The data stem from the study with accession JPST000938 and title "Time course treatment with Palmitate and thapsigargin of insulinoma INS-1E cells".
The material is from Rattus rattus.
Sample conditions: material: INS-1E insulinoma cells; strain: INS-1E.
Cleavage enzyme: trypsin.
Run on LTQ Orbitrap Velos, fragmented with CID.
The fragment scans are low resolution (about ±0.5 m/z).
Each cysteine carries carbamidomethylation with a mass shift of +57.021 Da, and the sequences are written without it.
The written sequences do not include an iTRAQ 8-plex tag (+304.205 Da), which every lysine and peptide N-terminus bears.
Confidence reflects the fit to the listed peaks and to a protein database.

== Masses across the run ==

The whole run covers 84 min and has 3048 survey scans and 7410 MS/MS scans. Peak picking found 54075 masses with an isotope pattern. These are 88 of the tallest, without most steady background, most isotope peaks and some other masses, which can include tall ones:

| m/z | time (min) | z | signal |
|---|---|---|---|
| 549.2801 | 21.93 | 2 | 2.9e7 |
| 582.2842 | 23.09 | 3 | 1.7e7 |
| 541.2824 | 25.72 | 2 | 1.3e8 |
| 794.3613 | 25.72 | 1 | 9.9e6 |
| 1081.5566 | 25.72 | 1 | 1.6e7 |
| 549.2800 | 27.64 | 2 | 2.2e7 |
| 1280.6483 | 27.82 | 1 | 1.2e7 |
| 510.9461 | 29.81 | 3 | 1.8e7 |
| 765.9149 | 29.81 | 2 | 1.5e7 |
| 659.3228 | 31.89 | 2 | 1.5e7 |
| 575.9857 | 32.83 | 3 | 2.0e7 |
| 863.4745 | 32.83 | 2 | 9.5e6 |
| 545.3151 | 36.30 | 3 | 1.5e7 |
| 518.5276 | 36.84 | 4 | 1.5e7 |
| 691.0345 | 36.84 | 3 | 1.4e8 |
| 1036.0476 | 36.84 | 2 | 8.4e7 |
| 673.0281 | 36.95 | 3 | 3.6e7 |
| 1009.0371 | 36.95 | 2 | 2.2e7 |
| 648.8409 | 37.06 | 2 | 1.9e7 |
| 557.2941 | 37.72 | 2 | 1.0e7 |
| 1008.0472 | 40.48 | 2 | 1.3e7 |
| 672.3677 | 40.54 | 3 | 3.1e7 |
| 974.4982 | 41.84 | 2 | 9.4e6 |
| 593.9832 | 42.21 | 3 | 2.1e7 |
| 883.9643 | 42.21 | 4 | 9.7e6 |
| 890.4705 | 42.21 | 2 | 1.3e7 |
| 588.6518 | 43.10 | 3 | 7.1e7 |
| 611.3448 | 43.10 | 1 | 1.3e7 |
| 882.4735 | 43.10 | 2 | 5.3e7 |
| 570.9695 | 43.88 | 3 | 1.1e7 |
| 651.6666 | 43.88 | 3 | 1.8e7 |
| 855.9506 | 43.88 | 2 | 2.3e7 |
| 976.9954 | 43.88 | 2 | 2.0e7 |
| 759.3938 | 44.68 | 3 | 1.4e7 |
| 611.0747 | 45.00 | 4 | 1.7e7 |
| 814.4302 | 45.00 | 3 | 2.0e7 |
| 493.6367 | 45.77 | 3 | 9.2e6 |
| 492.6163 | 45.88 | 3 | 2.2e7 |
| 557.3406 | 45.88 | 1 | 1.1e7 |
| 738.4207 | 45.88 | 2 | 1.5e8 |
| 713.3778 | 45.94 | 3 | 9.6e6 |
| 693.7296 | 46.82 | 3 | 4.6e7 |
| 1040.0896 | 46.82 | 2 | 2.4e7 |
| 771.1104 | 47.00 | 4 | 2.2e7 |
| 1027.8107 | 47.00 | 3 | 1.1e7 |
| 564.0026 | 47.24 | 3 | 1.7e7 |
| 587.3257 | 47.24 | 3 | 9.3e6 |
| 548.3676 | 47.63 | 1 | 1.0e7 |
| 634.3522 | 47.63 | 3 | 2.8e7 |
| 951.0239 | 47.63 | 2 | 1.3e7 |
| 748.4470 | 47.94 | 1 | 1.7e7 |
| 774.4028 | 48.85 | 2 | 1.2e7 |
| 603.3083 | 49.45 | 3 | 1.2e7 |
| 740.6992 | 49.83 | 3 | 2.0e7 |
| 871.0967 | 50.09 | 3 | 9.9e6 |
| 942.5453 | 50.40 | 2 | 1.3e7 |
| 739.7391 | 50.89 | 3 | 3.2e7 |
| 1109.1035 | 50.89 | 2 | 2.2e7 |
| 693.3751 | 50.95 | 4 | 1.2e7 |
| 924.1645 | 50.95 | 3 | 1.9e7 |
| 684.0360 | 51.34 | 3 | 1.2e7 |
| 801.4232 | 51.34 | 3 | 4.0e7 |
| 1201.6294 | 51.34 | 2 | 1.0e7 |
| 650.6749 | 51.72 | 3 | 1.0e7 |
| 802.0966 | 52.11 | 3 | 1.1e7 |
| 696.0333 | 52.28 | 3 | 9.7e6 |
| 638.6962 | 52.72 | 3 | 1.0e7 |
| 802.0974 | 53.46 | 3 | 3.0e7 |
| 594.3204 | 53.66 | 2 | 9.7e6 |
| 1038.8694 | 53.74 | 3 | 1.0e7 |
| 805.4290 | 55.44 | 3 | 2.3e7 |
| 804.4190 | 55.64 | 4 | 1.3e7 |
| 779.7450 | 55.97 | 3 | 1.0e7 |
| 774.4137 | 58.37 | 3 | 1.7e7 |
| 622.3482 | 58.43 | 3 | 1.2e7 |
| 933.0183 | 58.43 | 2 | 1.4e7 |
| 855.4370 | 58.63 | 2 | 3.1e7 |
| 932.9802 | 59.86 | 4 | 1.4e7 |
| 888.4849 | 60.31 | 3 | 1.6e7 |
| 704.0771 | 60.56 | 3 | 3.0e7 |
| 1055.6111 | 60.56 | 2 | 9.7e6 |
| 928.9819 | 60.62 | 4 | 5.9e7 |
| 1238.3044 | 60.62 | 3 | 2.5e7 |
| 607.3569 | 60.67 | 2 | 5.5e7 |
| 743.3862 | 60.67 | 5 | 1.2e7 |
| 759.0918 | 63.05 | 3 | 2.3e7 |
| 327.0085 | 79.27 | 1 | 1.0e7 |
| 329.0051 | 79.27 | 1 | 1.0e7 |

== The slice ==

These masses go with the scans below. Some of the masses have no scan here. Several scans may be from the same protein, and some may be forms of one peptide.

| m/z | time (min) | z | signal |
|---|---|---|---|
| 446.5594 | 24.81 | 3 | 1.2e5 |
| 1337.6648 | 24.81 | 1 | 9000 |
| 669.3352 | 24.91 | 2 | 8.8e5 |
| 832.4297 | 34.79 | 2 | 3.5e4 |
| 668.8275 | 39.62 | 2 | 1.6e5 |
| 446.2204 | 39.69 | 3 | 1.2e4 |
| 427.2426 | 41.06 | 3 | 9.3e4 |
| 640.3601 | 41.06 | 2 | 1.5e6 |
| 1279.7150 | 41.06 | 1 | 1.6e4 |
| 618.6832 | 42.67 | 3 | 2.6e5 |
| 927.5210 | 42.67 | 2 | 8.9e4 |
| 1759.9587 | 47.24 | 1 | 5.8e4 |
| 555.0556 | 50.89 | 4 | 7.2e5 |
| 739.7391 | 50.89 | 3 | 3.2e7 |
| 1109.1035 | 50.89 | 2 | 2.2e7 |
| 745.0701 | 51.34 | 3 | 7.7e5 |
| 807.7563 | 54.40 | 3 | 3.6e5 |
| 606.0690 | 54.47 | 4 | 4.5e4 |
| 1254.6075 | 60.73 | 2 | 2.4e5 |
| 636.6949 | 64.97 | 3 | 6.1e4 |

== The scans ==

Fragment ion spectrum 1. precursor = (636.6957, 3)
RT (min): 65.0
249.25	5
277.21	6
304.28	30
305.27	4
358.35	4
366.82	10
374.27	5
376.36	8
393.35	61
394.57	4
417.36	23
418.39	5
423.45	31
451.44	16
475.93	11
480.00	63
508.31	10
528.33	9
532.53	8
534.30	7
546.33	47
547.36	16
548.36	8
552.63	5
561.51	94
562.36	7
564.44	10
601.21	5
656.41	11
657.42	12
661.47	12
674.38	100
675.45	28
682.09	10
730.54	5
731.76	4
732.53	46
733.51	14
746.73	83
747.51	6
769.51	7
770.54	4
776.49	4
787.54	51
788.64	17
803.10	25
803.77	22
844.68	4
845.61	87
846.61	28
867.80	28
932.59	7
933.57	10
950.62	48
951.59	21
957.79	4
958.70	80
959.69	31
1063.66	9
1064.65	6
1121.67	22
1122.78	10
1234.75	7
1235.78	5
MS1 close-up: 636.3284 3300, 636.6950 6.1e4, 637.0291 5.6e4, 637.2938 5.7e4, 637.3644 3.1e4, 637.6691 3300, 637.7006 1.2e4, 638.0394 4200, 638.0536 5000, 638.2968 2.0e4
Likeliest peptide: AGDIALLYLQEIER (0.99)
From: Tetratricopeptide repeat protein 7B (Ttc7b, A0A8I6A7F1, Rattus norvegicus)
Explained peaks: [(304.28, "y_2+"), (366.82, "b_5++"), (376.36, "b_1+"), (417.36, "y_3+"), (418.39, "y_3+ isotope"), (423.45, "b_6++"), (475.93, "y_7++"), (480.00, "b_7++"), (528.33, "y_4-H2O+"), (532.53, "y_8++"), (546.33, "y_4+"), (547.36, "y_4+ isotope"), (552.63, "b_8-H2O++"), (561.51, "b_8++"), (656.41, "y_5-H2O+"), (657.42, "y_5-NH3+"), (661.47, "b_4+"), (674.38, "y_5+"), (675.45, "y_5+ isotope"), (682.09, "b_10++"), (732.53, "b_5+"), (733.51, "b_5+ isotope"), (746.73, "b_11++"), (769.51, "y_6-H2O+"), (787.54, "y_6+"), (788.64, "y_6+ isotope"), (803.10, "b_12++"), (845.61, "b_6+"), (846.61, "b_6+ isotope"), (867.80, "b_13++"), (932.59, "y_7-H2O+"), (933.57, "y_7-NH3+"), (950.62, "y_7+"), (951.59, "y_7+ isotope"), (958.70, "b_7+"), (959.69, "b_7+ isotope"), (1063.66, "y_8+"), (1064.65, "y_8+ isotope"), (1121.67, "b_8+"), (1122.78, "b_8+ isotope"), (1234.75, "b_9+"), (1235.78, "b_9+ isotope")]

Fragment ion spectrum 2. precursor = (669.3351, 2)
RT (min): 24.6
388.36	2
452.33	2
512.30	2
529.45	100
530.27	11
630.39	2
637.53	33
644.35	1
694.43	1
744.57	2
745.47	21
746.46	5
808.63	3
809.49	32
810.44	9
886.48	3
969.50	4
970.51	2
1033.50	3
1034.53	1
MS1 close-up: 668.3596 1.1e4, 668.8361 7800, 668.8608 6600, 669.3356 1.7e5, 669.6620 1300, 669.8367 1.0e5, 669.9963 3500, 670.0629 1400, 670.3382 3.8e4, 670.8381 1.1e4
Likeliest peptide: M[Oxidation]LEDPQER (0.99)
From: Probable ATP-dependent RNA helicase DDX23 (Ddx23, A6KC96, Rattus norvegicus)
Explained peaks: [(452.33, "b_1+"), (512.30, "y_4-NH3+"), (529.45, "y_4+"), (530.27, "y_4+ isotope"), (694.43, "b_3+"), (809.49, "b_4+"), (810.44, "b_4+ isotope"), (886.48, "y_7+"), (1034.53, "b_6+")]

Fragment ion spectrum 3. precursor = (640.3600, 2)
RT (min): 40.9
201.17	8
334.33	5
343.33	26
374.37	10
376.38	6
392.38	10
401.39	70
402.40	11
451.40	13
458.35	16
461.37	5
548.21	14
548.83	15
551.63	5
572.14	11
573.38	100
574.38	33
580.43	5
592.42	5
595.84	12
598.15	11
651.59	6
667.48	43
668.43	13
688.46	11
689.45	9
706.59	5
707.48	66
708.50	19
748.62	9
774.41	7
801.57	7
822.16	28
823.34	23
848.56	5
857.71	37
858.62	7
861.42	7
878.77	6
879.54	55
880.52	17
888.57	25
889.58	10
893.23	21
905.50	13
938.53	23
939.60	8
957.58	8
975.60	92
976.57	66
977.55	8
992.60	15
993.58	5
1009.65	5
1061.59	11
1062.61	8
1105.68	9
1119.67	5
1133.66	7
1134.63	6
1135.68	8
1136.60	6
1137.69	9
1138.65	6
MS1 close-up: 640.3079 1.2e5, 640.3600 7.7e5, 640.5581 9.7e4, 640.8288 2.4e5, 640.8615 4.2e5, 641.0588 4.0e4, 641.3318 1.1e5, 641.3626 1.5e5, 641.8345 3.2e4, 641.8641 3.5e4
Likeliest peptide: SSLDGDIIR (0.99)
From: Leucyl-cystinyl aminopeptidase (Lnpep, P97629, Rattus norvegicus)
Explained peaks: [(392.38, "b_1+"), (401.39, "y_3+"), (402.40, "y_3+ isotope"), (451.40, "a_2+"), (461.37, "b_2-H2O+"), (573.38, "y_5+"), (574.38, "y_5+ isotope"), (592.42, "b_3+"), (688.46, "y_6+"), (707.48, "b_4+"), (708.50, "b_4+ isotope"), (801.57, "y_7+"), (861.42, "b_6-H2O+"), (879.54, "b_6+"), (880.52, "b_6+ isotope"), (888.57, "y_8+"), (889.58, "y_8+ isotope"), (992.60, "b_7+"), (993.58, "b_7+ isotope"), (1105.68, "b_8+")]

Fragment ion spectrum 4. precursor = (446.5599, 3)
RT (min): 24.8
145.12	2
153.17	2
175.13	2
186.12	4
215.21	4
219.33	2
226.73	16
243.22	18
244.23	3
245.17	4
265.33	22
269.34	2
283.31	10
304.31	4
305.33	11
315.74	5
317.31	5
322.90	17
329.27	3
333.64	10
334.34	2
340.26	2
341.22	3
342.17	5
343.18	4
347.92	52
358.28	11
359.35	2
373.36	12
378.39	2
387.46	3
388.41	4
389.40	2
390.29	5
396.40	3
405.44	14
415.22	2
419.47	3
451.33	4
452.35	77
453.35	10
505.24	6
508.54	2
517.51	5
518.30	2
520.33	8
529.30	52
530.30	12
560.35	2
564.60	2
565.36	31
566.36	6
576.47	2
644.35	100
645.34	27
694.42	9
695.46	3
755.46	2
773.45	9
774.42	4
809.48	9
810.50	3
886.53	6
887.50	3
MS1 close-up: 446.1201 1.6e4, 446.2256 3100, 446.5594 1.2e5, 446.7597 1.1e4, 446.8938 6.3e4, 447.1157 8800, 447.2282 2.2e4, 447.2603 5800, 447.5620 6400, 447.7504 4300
The same neutral mass as scan 2, in a different charge state and at about the same time. Recurring here: scan 2's b_1+, b_3+, b_4+, y_4+ and y_7+.
Likeliest peptide: M[Oxidation]LEDPQER (0.99)
From: Probable ATP-dependent RNA helicase DDX23 (Ddx23, A6KC96, Rattus norvegicus)
Explained peaks: [(175.13, "y_1+"), (226.73, "b_1++"), (265.33, "y_4++"), (283.31, "b_2++"), (304.31, "y_2+"), (322.90, "y_5++"), (347.92, "b_3++"), (387.46, "y_6++"), (405.44, "b_4++"), (452.35, "b_1+"), (453.35, "b_1+ isotope"), (529.30, "y_4+"), (530.30, "y_4+ isotope"), (565.36, "b_2+"), (566.36, "b_2+ isotope"), (644.35, "y_5+"), (645.34, "y_5+ isotope"), (694.42, "b_3+"), (695.46, "b_3+ isotope"), (773.45, "y_6+"), (774.42, "y_6+ isotope"), (809.48, "b_4+"), (810.50, "b_4+ isotope"), (886.53, "y_7+"), (887.50, "y_7+ isotope")]

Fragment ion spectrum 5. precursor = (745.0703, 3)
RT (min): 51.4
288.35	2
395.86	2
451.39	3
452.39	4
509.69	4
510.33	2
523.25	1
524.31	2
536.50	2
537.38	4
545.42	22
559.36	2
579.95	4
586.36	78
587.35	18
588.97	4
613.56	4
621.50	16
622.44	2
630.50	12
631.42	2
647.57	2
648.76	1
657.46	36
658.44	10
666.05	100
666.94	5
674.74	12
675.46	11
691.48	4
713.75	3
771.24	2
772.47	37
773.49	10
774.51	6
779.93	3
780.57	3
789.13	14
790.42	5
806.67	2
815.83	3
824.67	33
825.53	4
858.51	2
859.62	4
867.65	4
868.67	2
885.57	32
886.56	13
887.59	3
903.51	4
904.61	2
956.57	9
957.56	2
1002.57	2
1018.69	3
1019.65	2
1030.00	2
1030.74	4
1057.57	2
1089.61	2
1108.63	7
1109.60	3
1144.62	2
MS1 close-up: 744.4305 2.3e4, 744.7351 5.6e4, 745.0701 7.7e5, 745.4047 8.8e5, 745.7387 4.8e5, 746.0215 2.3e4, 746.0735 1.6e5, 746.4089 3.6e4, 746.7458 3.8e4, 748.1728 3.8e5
Likeliest peptide: SSP[Oxidation]VVIDASTAIDAPSNLR (0.60) or another sequence or form (0.40)
From: Fibronectin (Fn1, P04937, Rattus norvegicus), if the peptide is right
Explained peaks: [(451.39, "a_2+"), (545.42, "b_8++"), (579.95, "b_9-H2O++"), (586.36, "y_5+"), (587.35, "y_5+ isotope"), (588.97, "b_9++"), (630.50, "b_10-H2O++"), (657.46, "y_6+"), (658.44, "y_6+ isotope"), (666.05, "y_13++"), (674.74, "b_11++"), (691.48, "b_4+"), (772.47, "y_7+"), (773.49, "y_7+ isotope"), (779.93, "b_13-H2O++"), (789.13, "b_13++"), (790.42, "b_5+"), (824.67, "b_14++"), (885.57, "y_8+"), (886.56, "y_8+ isotope"), (903.51, "b_6+"), (904.61, "b_6+ isotope"), (956.57, "y_9+"), (957.56, "y_9+ isotope"), (1018.69, "b_7+"), (1019.65, "b_7+ isotope"), (1057.57, "y_10+"), (1089.61, "b_8+"), (1144.62, "y_11+")]

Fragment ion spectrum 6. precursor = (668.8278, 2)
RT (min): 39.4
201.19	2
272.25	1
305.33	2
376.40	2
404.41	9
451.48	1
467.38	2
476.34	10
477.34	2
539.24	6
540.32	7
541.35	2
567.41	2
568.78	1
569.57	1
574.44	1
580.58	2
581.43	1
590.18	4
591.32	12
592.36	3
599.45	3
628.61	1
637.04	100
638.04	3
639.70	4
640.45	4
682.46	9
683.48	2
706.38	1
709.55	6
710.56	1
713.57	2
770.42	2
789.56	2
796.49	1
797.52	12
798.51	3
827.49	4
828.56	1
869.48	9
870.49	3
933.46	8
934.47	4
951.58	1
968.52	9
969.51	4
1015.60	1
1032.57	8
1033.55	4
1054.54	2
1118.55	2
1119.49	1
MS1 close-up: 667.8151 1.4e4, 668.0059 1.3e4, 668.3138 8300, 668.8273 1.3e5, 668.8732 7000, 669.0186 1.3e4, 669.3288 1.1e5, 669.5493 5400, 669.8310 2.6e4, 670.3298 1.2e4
Likeliest peptide: VYDDM[Oxidation]AFR (0.98)
From: CLPTM1 regulator of GABA type A receptor forward trafficking (Clptm1, A0ABK0M049, Rattus norvegicus)
Explained peaks: [(305.33, "y_2-NH3+"), (404.41, "b_1+"), (467.38, "y_7++"), (540.32, "y_4+"), (541.35, "y_4+ isotope"), (682.46, "b_3+"), (683.48, "b_3+ isotope"), (770.42, "y_6+"), (797.52, "b_4+"), (798.51, "b_4+ isotope"), (933.46, "y_7+"), (934.47, "y_7+ isotope")]

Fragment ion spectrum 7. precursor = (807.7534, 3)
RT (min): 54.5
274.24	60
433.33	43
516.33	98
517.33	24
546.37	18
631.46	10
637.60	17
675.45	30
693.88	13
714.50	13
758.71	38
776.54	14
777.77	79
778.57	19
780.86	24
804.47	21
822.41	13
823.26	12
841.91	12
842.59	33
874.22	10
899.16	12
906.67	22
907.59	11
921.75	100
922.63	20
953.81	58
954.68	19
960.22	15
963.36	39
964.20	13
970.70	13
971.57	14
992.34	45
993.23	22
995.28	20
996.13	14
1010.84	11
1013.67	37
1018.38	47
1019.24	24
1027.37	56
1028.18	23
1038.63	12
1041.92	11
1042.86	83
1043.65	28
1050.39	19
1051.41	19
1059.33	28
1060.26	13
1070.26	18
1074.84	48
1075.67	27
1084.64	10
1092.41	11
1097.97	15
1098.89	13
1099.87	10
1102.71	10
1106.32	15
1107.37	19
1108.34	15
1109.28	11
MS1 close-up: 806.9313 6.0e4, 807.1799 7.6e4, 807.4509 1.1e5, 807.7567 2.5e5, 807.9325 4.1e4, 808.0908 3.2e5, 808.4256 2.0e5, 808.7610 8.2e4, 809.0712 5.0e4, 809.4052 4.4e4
Likeliest peptide: QLEEARELLEQM[Oxidation]DLEVR (0.99)
From: Isoform 1 of Vesicle transport through interaction with t-SNAREs homolog 1A (Vti1a, Q9JI51-2, Rattus norvegicus) (or a close relative)
Explained peaks: [(274.24, "y_2+"), (433.33, "b_1+"), (516.33, "y_4+"), (517.33, "y_4+ isotope"), (546.37, "b_2+"), (631.46, "y_5+ or y_10++"), (637.60, "b_8++"), (675.45, "b_3+"), (693.88, "b_9++"), (758.71, "b_10++"), (776.54, "a_4+"), (804.47, "b_4+"), (822.41, "b_11++"), (874.22, "y_14++"), (953.81, "b_13++"), (995.28, "y_16++"), (1074.84, "b_15++")]

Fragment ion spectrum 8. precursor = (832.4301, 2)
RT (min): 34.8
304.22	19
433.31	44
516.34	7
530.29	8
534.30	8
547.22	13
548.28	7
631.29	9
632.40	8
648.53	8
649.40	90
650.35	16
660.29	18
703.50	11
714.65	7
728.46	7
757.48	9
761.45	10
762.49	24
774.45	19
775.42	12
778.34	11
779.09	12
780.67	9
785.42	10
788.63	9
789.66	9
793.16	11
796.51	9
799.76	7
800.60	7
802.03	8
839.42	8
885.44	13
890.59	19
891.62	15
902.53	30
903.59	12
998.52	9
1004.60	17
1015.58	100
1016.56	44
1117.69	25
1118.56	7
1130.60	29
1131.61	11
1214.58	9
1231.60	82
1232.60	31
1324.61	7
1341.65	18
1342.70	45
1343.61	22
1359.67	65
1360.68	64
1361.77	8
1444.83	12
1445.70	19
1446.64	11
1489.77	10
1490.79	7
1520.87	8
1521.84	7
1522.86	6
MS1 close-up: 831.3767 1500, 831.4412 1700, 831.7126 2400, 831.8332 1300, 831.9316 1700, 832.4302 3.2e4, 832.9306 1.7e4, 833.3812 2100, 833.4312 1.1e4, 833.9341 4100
Likeliest peptide: QTDIQNLNEER (0.99)
From: Meiosis regulator for oocyte development (Mios, D3Z9C0, Rattus norvegicus)
Explained peaks: [(304.22, "y_2+"), (433.31, "y_3+ or b_1+"), (516.34, "b_2-H2O+"), (530.29, "y_4-NH3+"), (534.30, "b_2+"), (547.22, "y_4+"), (631.29, "b_3-H2O+"), (649.40, "b_3+"), (650.35, "b_3+ isotope"), (660.29, "y_5+"), (757.48, "y_6-NH3+"), (762.49, "b_4+"), (774.45, "y_6+"), (775.42, "y_6+ isotope"), (885.44, "y_7-NH3+"), (890.59, "b_5+"), (902.53, "y_7+"), (903.59, "y_7+ isotope"), (998.52, "y_8-NH3+"), (1004.60, "b_6+"), (1015.58, "y_8+"), (1016.56, "y_8+ isotope"), (1117.69, "b_7+"), (1118.56, "b_7+ isotope"), (1130.60, "y_9+"), (1131.61, "y_9+ isotope"), (1214.58, "y_10-NH3+"), (1231.60, "y_10+"), (1232.60, "y_10+ isotope"), (1342.70, "b_9-H2O+"), (1343.61, "b_9-H2O+ isotope"), (1489.77, "b_10+"), (1490.79, "b_10+ isotope")]

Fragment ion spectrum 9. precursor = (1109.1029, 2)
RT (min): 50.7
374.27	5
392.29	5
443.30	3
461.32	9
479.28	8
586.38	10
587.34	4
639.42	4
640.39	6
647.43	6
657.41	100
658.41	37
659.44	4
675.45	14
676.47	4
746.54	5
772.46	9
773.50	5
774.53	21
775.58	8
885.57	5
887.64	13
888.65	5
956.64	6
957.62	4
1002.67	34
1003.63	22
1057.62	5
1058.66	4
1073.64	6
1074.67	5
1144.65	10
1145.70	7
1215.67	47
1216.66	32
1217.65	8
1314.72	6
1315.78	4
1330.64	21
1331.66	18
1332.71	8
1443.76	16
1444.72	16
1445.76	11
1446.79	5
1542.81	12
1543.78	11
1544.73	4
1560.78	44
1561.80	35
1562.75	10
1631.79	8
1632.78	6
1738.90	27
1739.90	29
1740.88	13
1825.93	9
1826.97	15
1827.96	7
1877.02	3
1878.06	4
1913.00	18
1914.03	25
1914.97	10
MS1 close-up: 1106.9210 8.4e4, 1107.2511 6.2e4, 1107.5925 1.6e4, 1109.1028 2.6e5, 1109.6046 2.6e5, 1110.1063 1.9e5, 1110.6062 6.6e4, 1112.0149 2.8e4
Likeliest peptide: SSPVVIDASTAIDAPSNLR (0.99)
From: Fibronectin (Fn1, P04937, Rattus norvegicus)
Explained peaks: [(392.29, "b_1+"), (461.32, "b_2-H2O+"), (479.28, "b_2+"), (586.38, "y_5+"), (587.34, "y_5+ isotope"), (639.42, "y_6-H2O+"), (640.39, "y_6-NH3+"), (647.43, "a_4+"), (657.41, "y_6+"), (658.41, "y_6+ isotope"), (675.45, "b_4+"), (676.47, "b_4+ isotope"), (746.54, "a_5+"), (772.46, "y_7+"), (773.50, "y_7+ isotope"), (774.53, "b_5+"), (775.58, "b_5+ isotope"), (885.57, "y_8+"), (887.64, "b_6+"), (888.65, "b_6+ isotope"), (956.64, "y_9+"), (957.62, "y_9+ isotope"), (1002.67, "b_7+"), (1003.63, "b_7+ isotope"), (1057.62, "y_10+"), (1058.66, "y_10+ isotope"), (1073.64, "b_8+"), (1074.67, "b_8+ isotope"), (1144.65, "y_11+"), (1145.70, "y_11+ isotope"), (1215.67, "y_12+"), (1216.66, "y_12+ isotope"), (1314.72, "b_11-H2O+"), (1330.64, "y_13+"), (1331.66, "y_13+ isotope"), (1443.76, "y_14+"), (1444.72, "y_14+ isotope"), (1542.81, "y_15+"), (1543.78, "y_15+ isotope"), (1560.78, "b_13+"), (1561.80, "b_13+ isotope"), (1631.79, "b_14+"), (1632.78, "b_14+ isotope"), (1738.90, "y_17+"), (1739.90, "y_17+ isotope"), (1825.93, "y_18+"), (1913.00, "b_17-NH3+"), (1914.03, "b_17-NH3+ isotope")]

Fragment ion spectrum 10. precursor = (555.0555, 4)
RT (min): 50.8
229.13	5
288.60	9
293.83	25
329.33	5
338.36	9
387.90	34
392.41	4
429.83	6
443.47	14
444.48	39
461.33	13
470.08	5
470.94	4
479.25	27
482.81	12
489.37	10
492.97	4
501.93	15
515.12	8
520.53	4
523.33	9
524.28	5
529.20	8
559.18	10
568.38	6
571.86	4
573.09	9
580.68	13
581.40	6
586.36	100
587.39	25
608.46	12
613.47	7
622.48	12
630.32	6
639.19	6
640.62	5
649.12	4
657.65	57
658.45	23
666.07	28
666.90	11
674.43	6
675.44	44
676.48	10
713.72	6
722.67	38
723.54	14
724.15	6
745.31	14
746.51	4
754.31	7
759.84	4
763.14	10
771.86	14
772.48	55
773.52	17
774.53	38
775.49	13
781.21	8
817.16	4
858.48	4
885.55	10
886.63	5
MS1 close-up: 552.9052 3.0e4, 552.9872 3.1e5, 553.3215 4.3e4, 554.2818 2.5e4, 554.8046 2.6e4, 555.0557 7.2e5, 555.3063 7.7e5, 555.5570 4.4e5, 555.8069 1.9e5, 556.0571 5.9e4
Same neutral mass as scan 9, in a different charge state and at about the same time. Recurring here: scan 9's b_1+, b_4+, b_5+, y_5+, y_7+ and y_8+.
Likeliest peptide: SSPVVIDASTAIDAPSNLR (0.99)
From: Fibronectin (Fn1, P04937, Rattus norvegicus)
Explained peaks: [(293.83, "y_5++"), (392.41, "b_1+"), (443.47, "y_8++"), (444.48, "b_6++"), (461.33, "b_2-H2O+"), (479.25, "b_2+ or y_9++"), (489.37, "y_4+"), (568.38, "y_5-H2O+"), (571.86, "b_9-H2O++"), (573.09, "y_11++"), (586.36, "y_5+"), (587.39, "y_5+ isotope"), (608.46, "y_12++"), (622.48, "b_10-H2O++"), (666.07, "y_13++"), (675.44, "b_4+"), (676.48, "b_4+ isotope"), (722.67, "y_14++"), (763.14, "y_15-H2O++"), (772.48, "y_7+"), (773.52, "y_7+ isotope"), (774.53, "b_5+"), (775.49, "b_5+ isotope"), (781.21, "b_13++"), (885.55, "y_8+"), (886.63, "y_8+ isotope")]

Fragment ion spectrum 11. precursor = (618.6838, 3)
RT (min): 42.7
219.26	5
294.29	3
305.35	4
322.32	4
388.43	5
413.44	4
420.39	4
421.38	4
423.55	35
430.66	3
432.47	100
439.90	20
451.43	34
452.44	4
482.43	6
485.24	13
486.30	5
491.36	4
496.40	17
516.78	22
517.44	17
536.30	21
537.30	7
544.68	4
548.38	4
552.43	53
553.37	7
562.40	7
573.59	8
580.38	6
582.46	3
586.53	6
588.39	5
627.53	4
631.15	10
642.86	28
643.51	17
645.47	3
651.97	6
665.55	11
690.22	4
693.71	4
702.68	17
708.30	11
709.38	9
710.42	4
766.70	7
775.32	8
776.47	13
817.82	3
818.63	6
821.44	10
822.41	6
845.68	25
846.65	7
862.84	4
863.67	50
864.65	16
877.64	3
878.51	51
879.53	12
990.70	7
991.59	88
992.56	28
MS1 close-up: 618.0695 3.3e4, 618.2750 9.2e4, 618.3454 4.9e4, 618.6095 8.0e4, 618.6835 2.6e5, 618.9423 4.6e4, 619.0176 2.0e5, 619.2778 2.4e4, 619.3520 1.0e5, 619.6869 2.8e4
Likeliest peptide: DAASNDIPTLTK (0.99)
From: Reticulon-4 (Rtn4, Q9JK11, Rattus norvegicus)
Explained peaks: [(420.39, "b_1+"), (432.47, "y_5++"), (439.90, "b_6++"), (451.43, "y_1+"), (452.44, "y_1+ isotope"), (491.36, "b_2+"), (496.40, "b_7++"), (552.43, "y_2+"), (553.37, "y_2+ isotope"), (562.40, "b_3+"), (642.86, "b_10-H2O++"), (651.97, "b_10++"), (665.55, "y_3+"), (702.68, "b_11++"), (766.70, "y_4+"), (845.68, "y_5-H2O+"), (863.67, "y_5+"), (864.65, "y_5+ isotope"), (878.51, "b_6+"), (879.53, "b_6+ isotope"), (991.59, "b_7+"), (992.56, "b_7+ isotope")]

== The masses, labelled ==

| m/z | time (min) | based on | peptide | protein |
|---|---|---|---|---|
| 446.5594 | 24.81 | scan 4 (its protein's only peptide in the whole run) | M[Oxidation]LEDPQER | Ddx23 (rests on one peptide) |
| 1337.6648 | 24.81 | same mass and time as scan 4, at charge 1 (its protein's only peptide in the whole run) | M[Oxidation]LEDPQER | Ddx23 (rests on one peptide) |
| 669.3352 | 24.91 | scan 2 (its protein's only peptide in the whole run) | M[Oxidation]LEDPQER | Ddx23 (rests on one peptide) |
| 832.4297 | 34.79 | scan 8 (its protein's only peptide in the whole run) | QTDIQNLNEER | Mios (rests on one peptide) |
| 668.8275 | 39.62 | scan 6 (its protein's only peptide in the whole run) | VYDDM[Oxidation]AFR | Clptm1 (rests on one peptide) |
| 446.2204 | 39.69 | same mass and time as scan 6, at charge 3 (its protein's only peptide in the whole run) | VYDDM[Oxidation]AFR | Clptm1 (rests on one peptide) |
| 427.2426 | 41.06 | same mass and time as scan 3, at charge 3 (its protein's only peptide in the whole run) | SSLDGDIIR | Lnpep (rests on one peptide) |
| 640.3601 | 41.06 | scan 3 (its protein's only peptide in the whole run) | SSLDGDIIR | Lnpep (rests on one peptide) |
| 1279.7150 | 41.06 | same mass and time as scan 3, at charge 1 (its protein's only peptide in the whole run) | SSLDGDIIR | Lnpep (rests on one peptide) |
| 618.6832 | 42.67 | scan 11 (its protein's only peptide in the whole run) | DAASNDIPTLTK | Rtn4 (rests on one peptide) |
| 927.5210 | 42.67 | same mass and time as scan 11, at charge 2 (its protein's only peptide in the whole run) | DAASNDIPTLTK | Rtn4 (rests on one peptide) |
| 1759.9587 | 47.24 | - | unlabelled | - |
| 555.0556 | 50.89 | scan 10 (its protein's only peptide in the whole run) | SSPVVIDASTAIDAPSNLR | Fn1 (rests on one peptide) |
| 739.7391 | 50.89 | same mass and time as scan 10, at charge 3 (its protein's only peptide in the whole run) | SSPVVIDASTAIDAPSNLR | Fn1 (rests on one peptide) |
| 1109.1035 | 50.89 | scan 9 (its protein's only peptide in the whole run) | SSPVVIDASTAIDAPSNLR | Fn1 (rests on one peptide) |
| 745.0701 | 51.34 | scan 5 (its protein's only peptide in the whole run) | SSP[Oxidation]VVIDASTAIDAPSNLR (uncertain) | Fn1, if the peptide is right (rests on one peptide) |
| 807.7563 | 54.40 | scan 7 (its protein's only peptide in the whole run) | QLEEARELLEQM[Oxidation]DLEVR | Vti1a (or a close relative) (rests on one peptide) |
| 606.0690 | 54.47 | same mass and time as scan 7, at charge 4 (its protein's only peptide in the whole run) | QLEEARELLEQM[Oxidation]DLEVR | Vti1a (or a close relative) (rests on one peptide) |
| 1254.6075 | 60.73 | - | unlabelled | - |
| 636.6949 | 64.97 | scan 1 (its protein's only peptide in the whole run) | AGDIALLYLQEIER | Ttc7b (rests on one peptide) |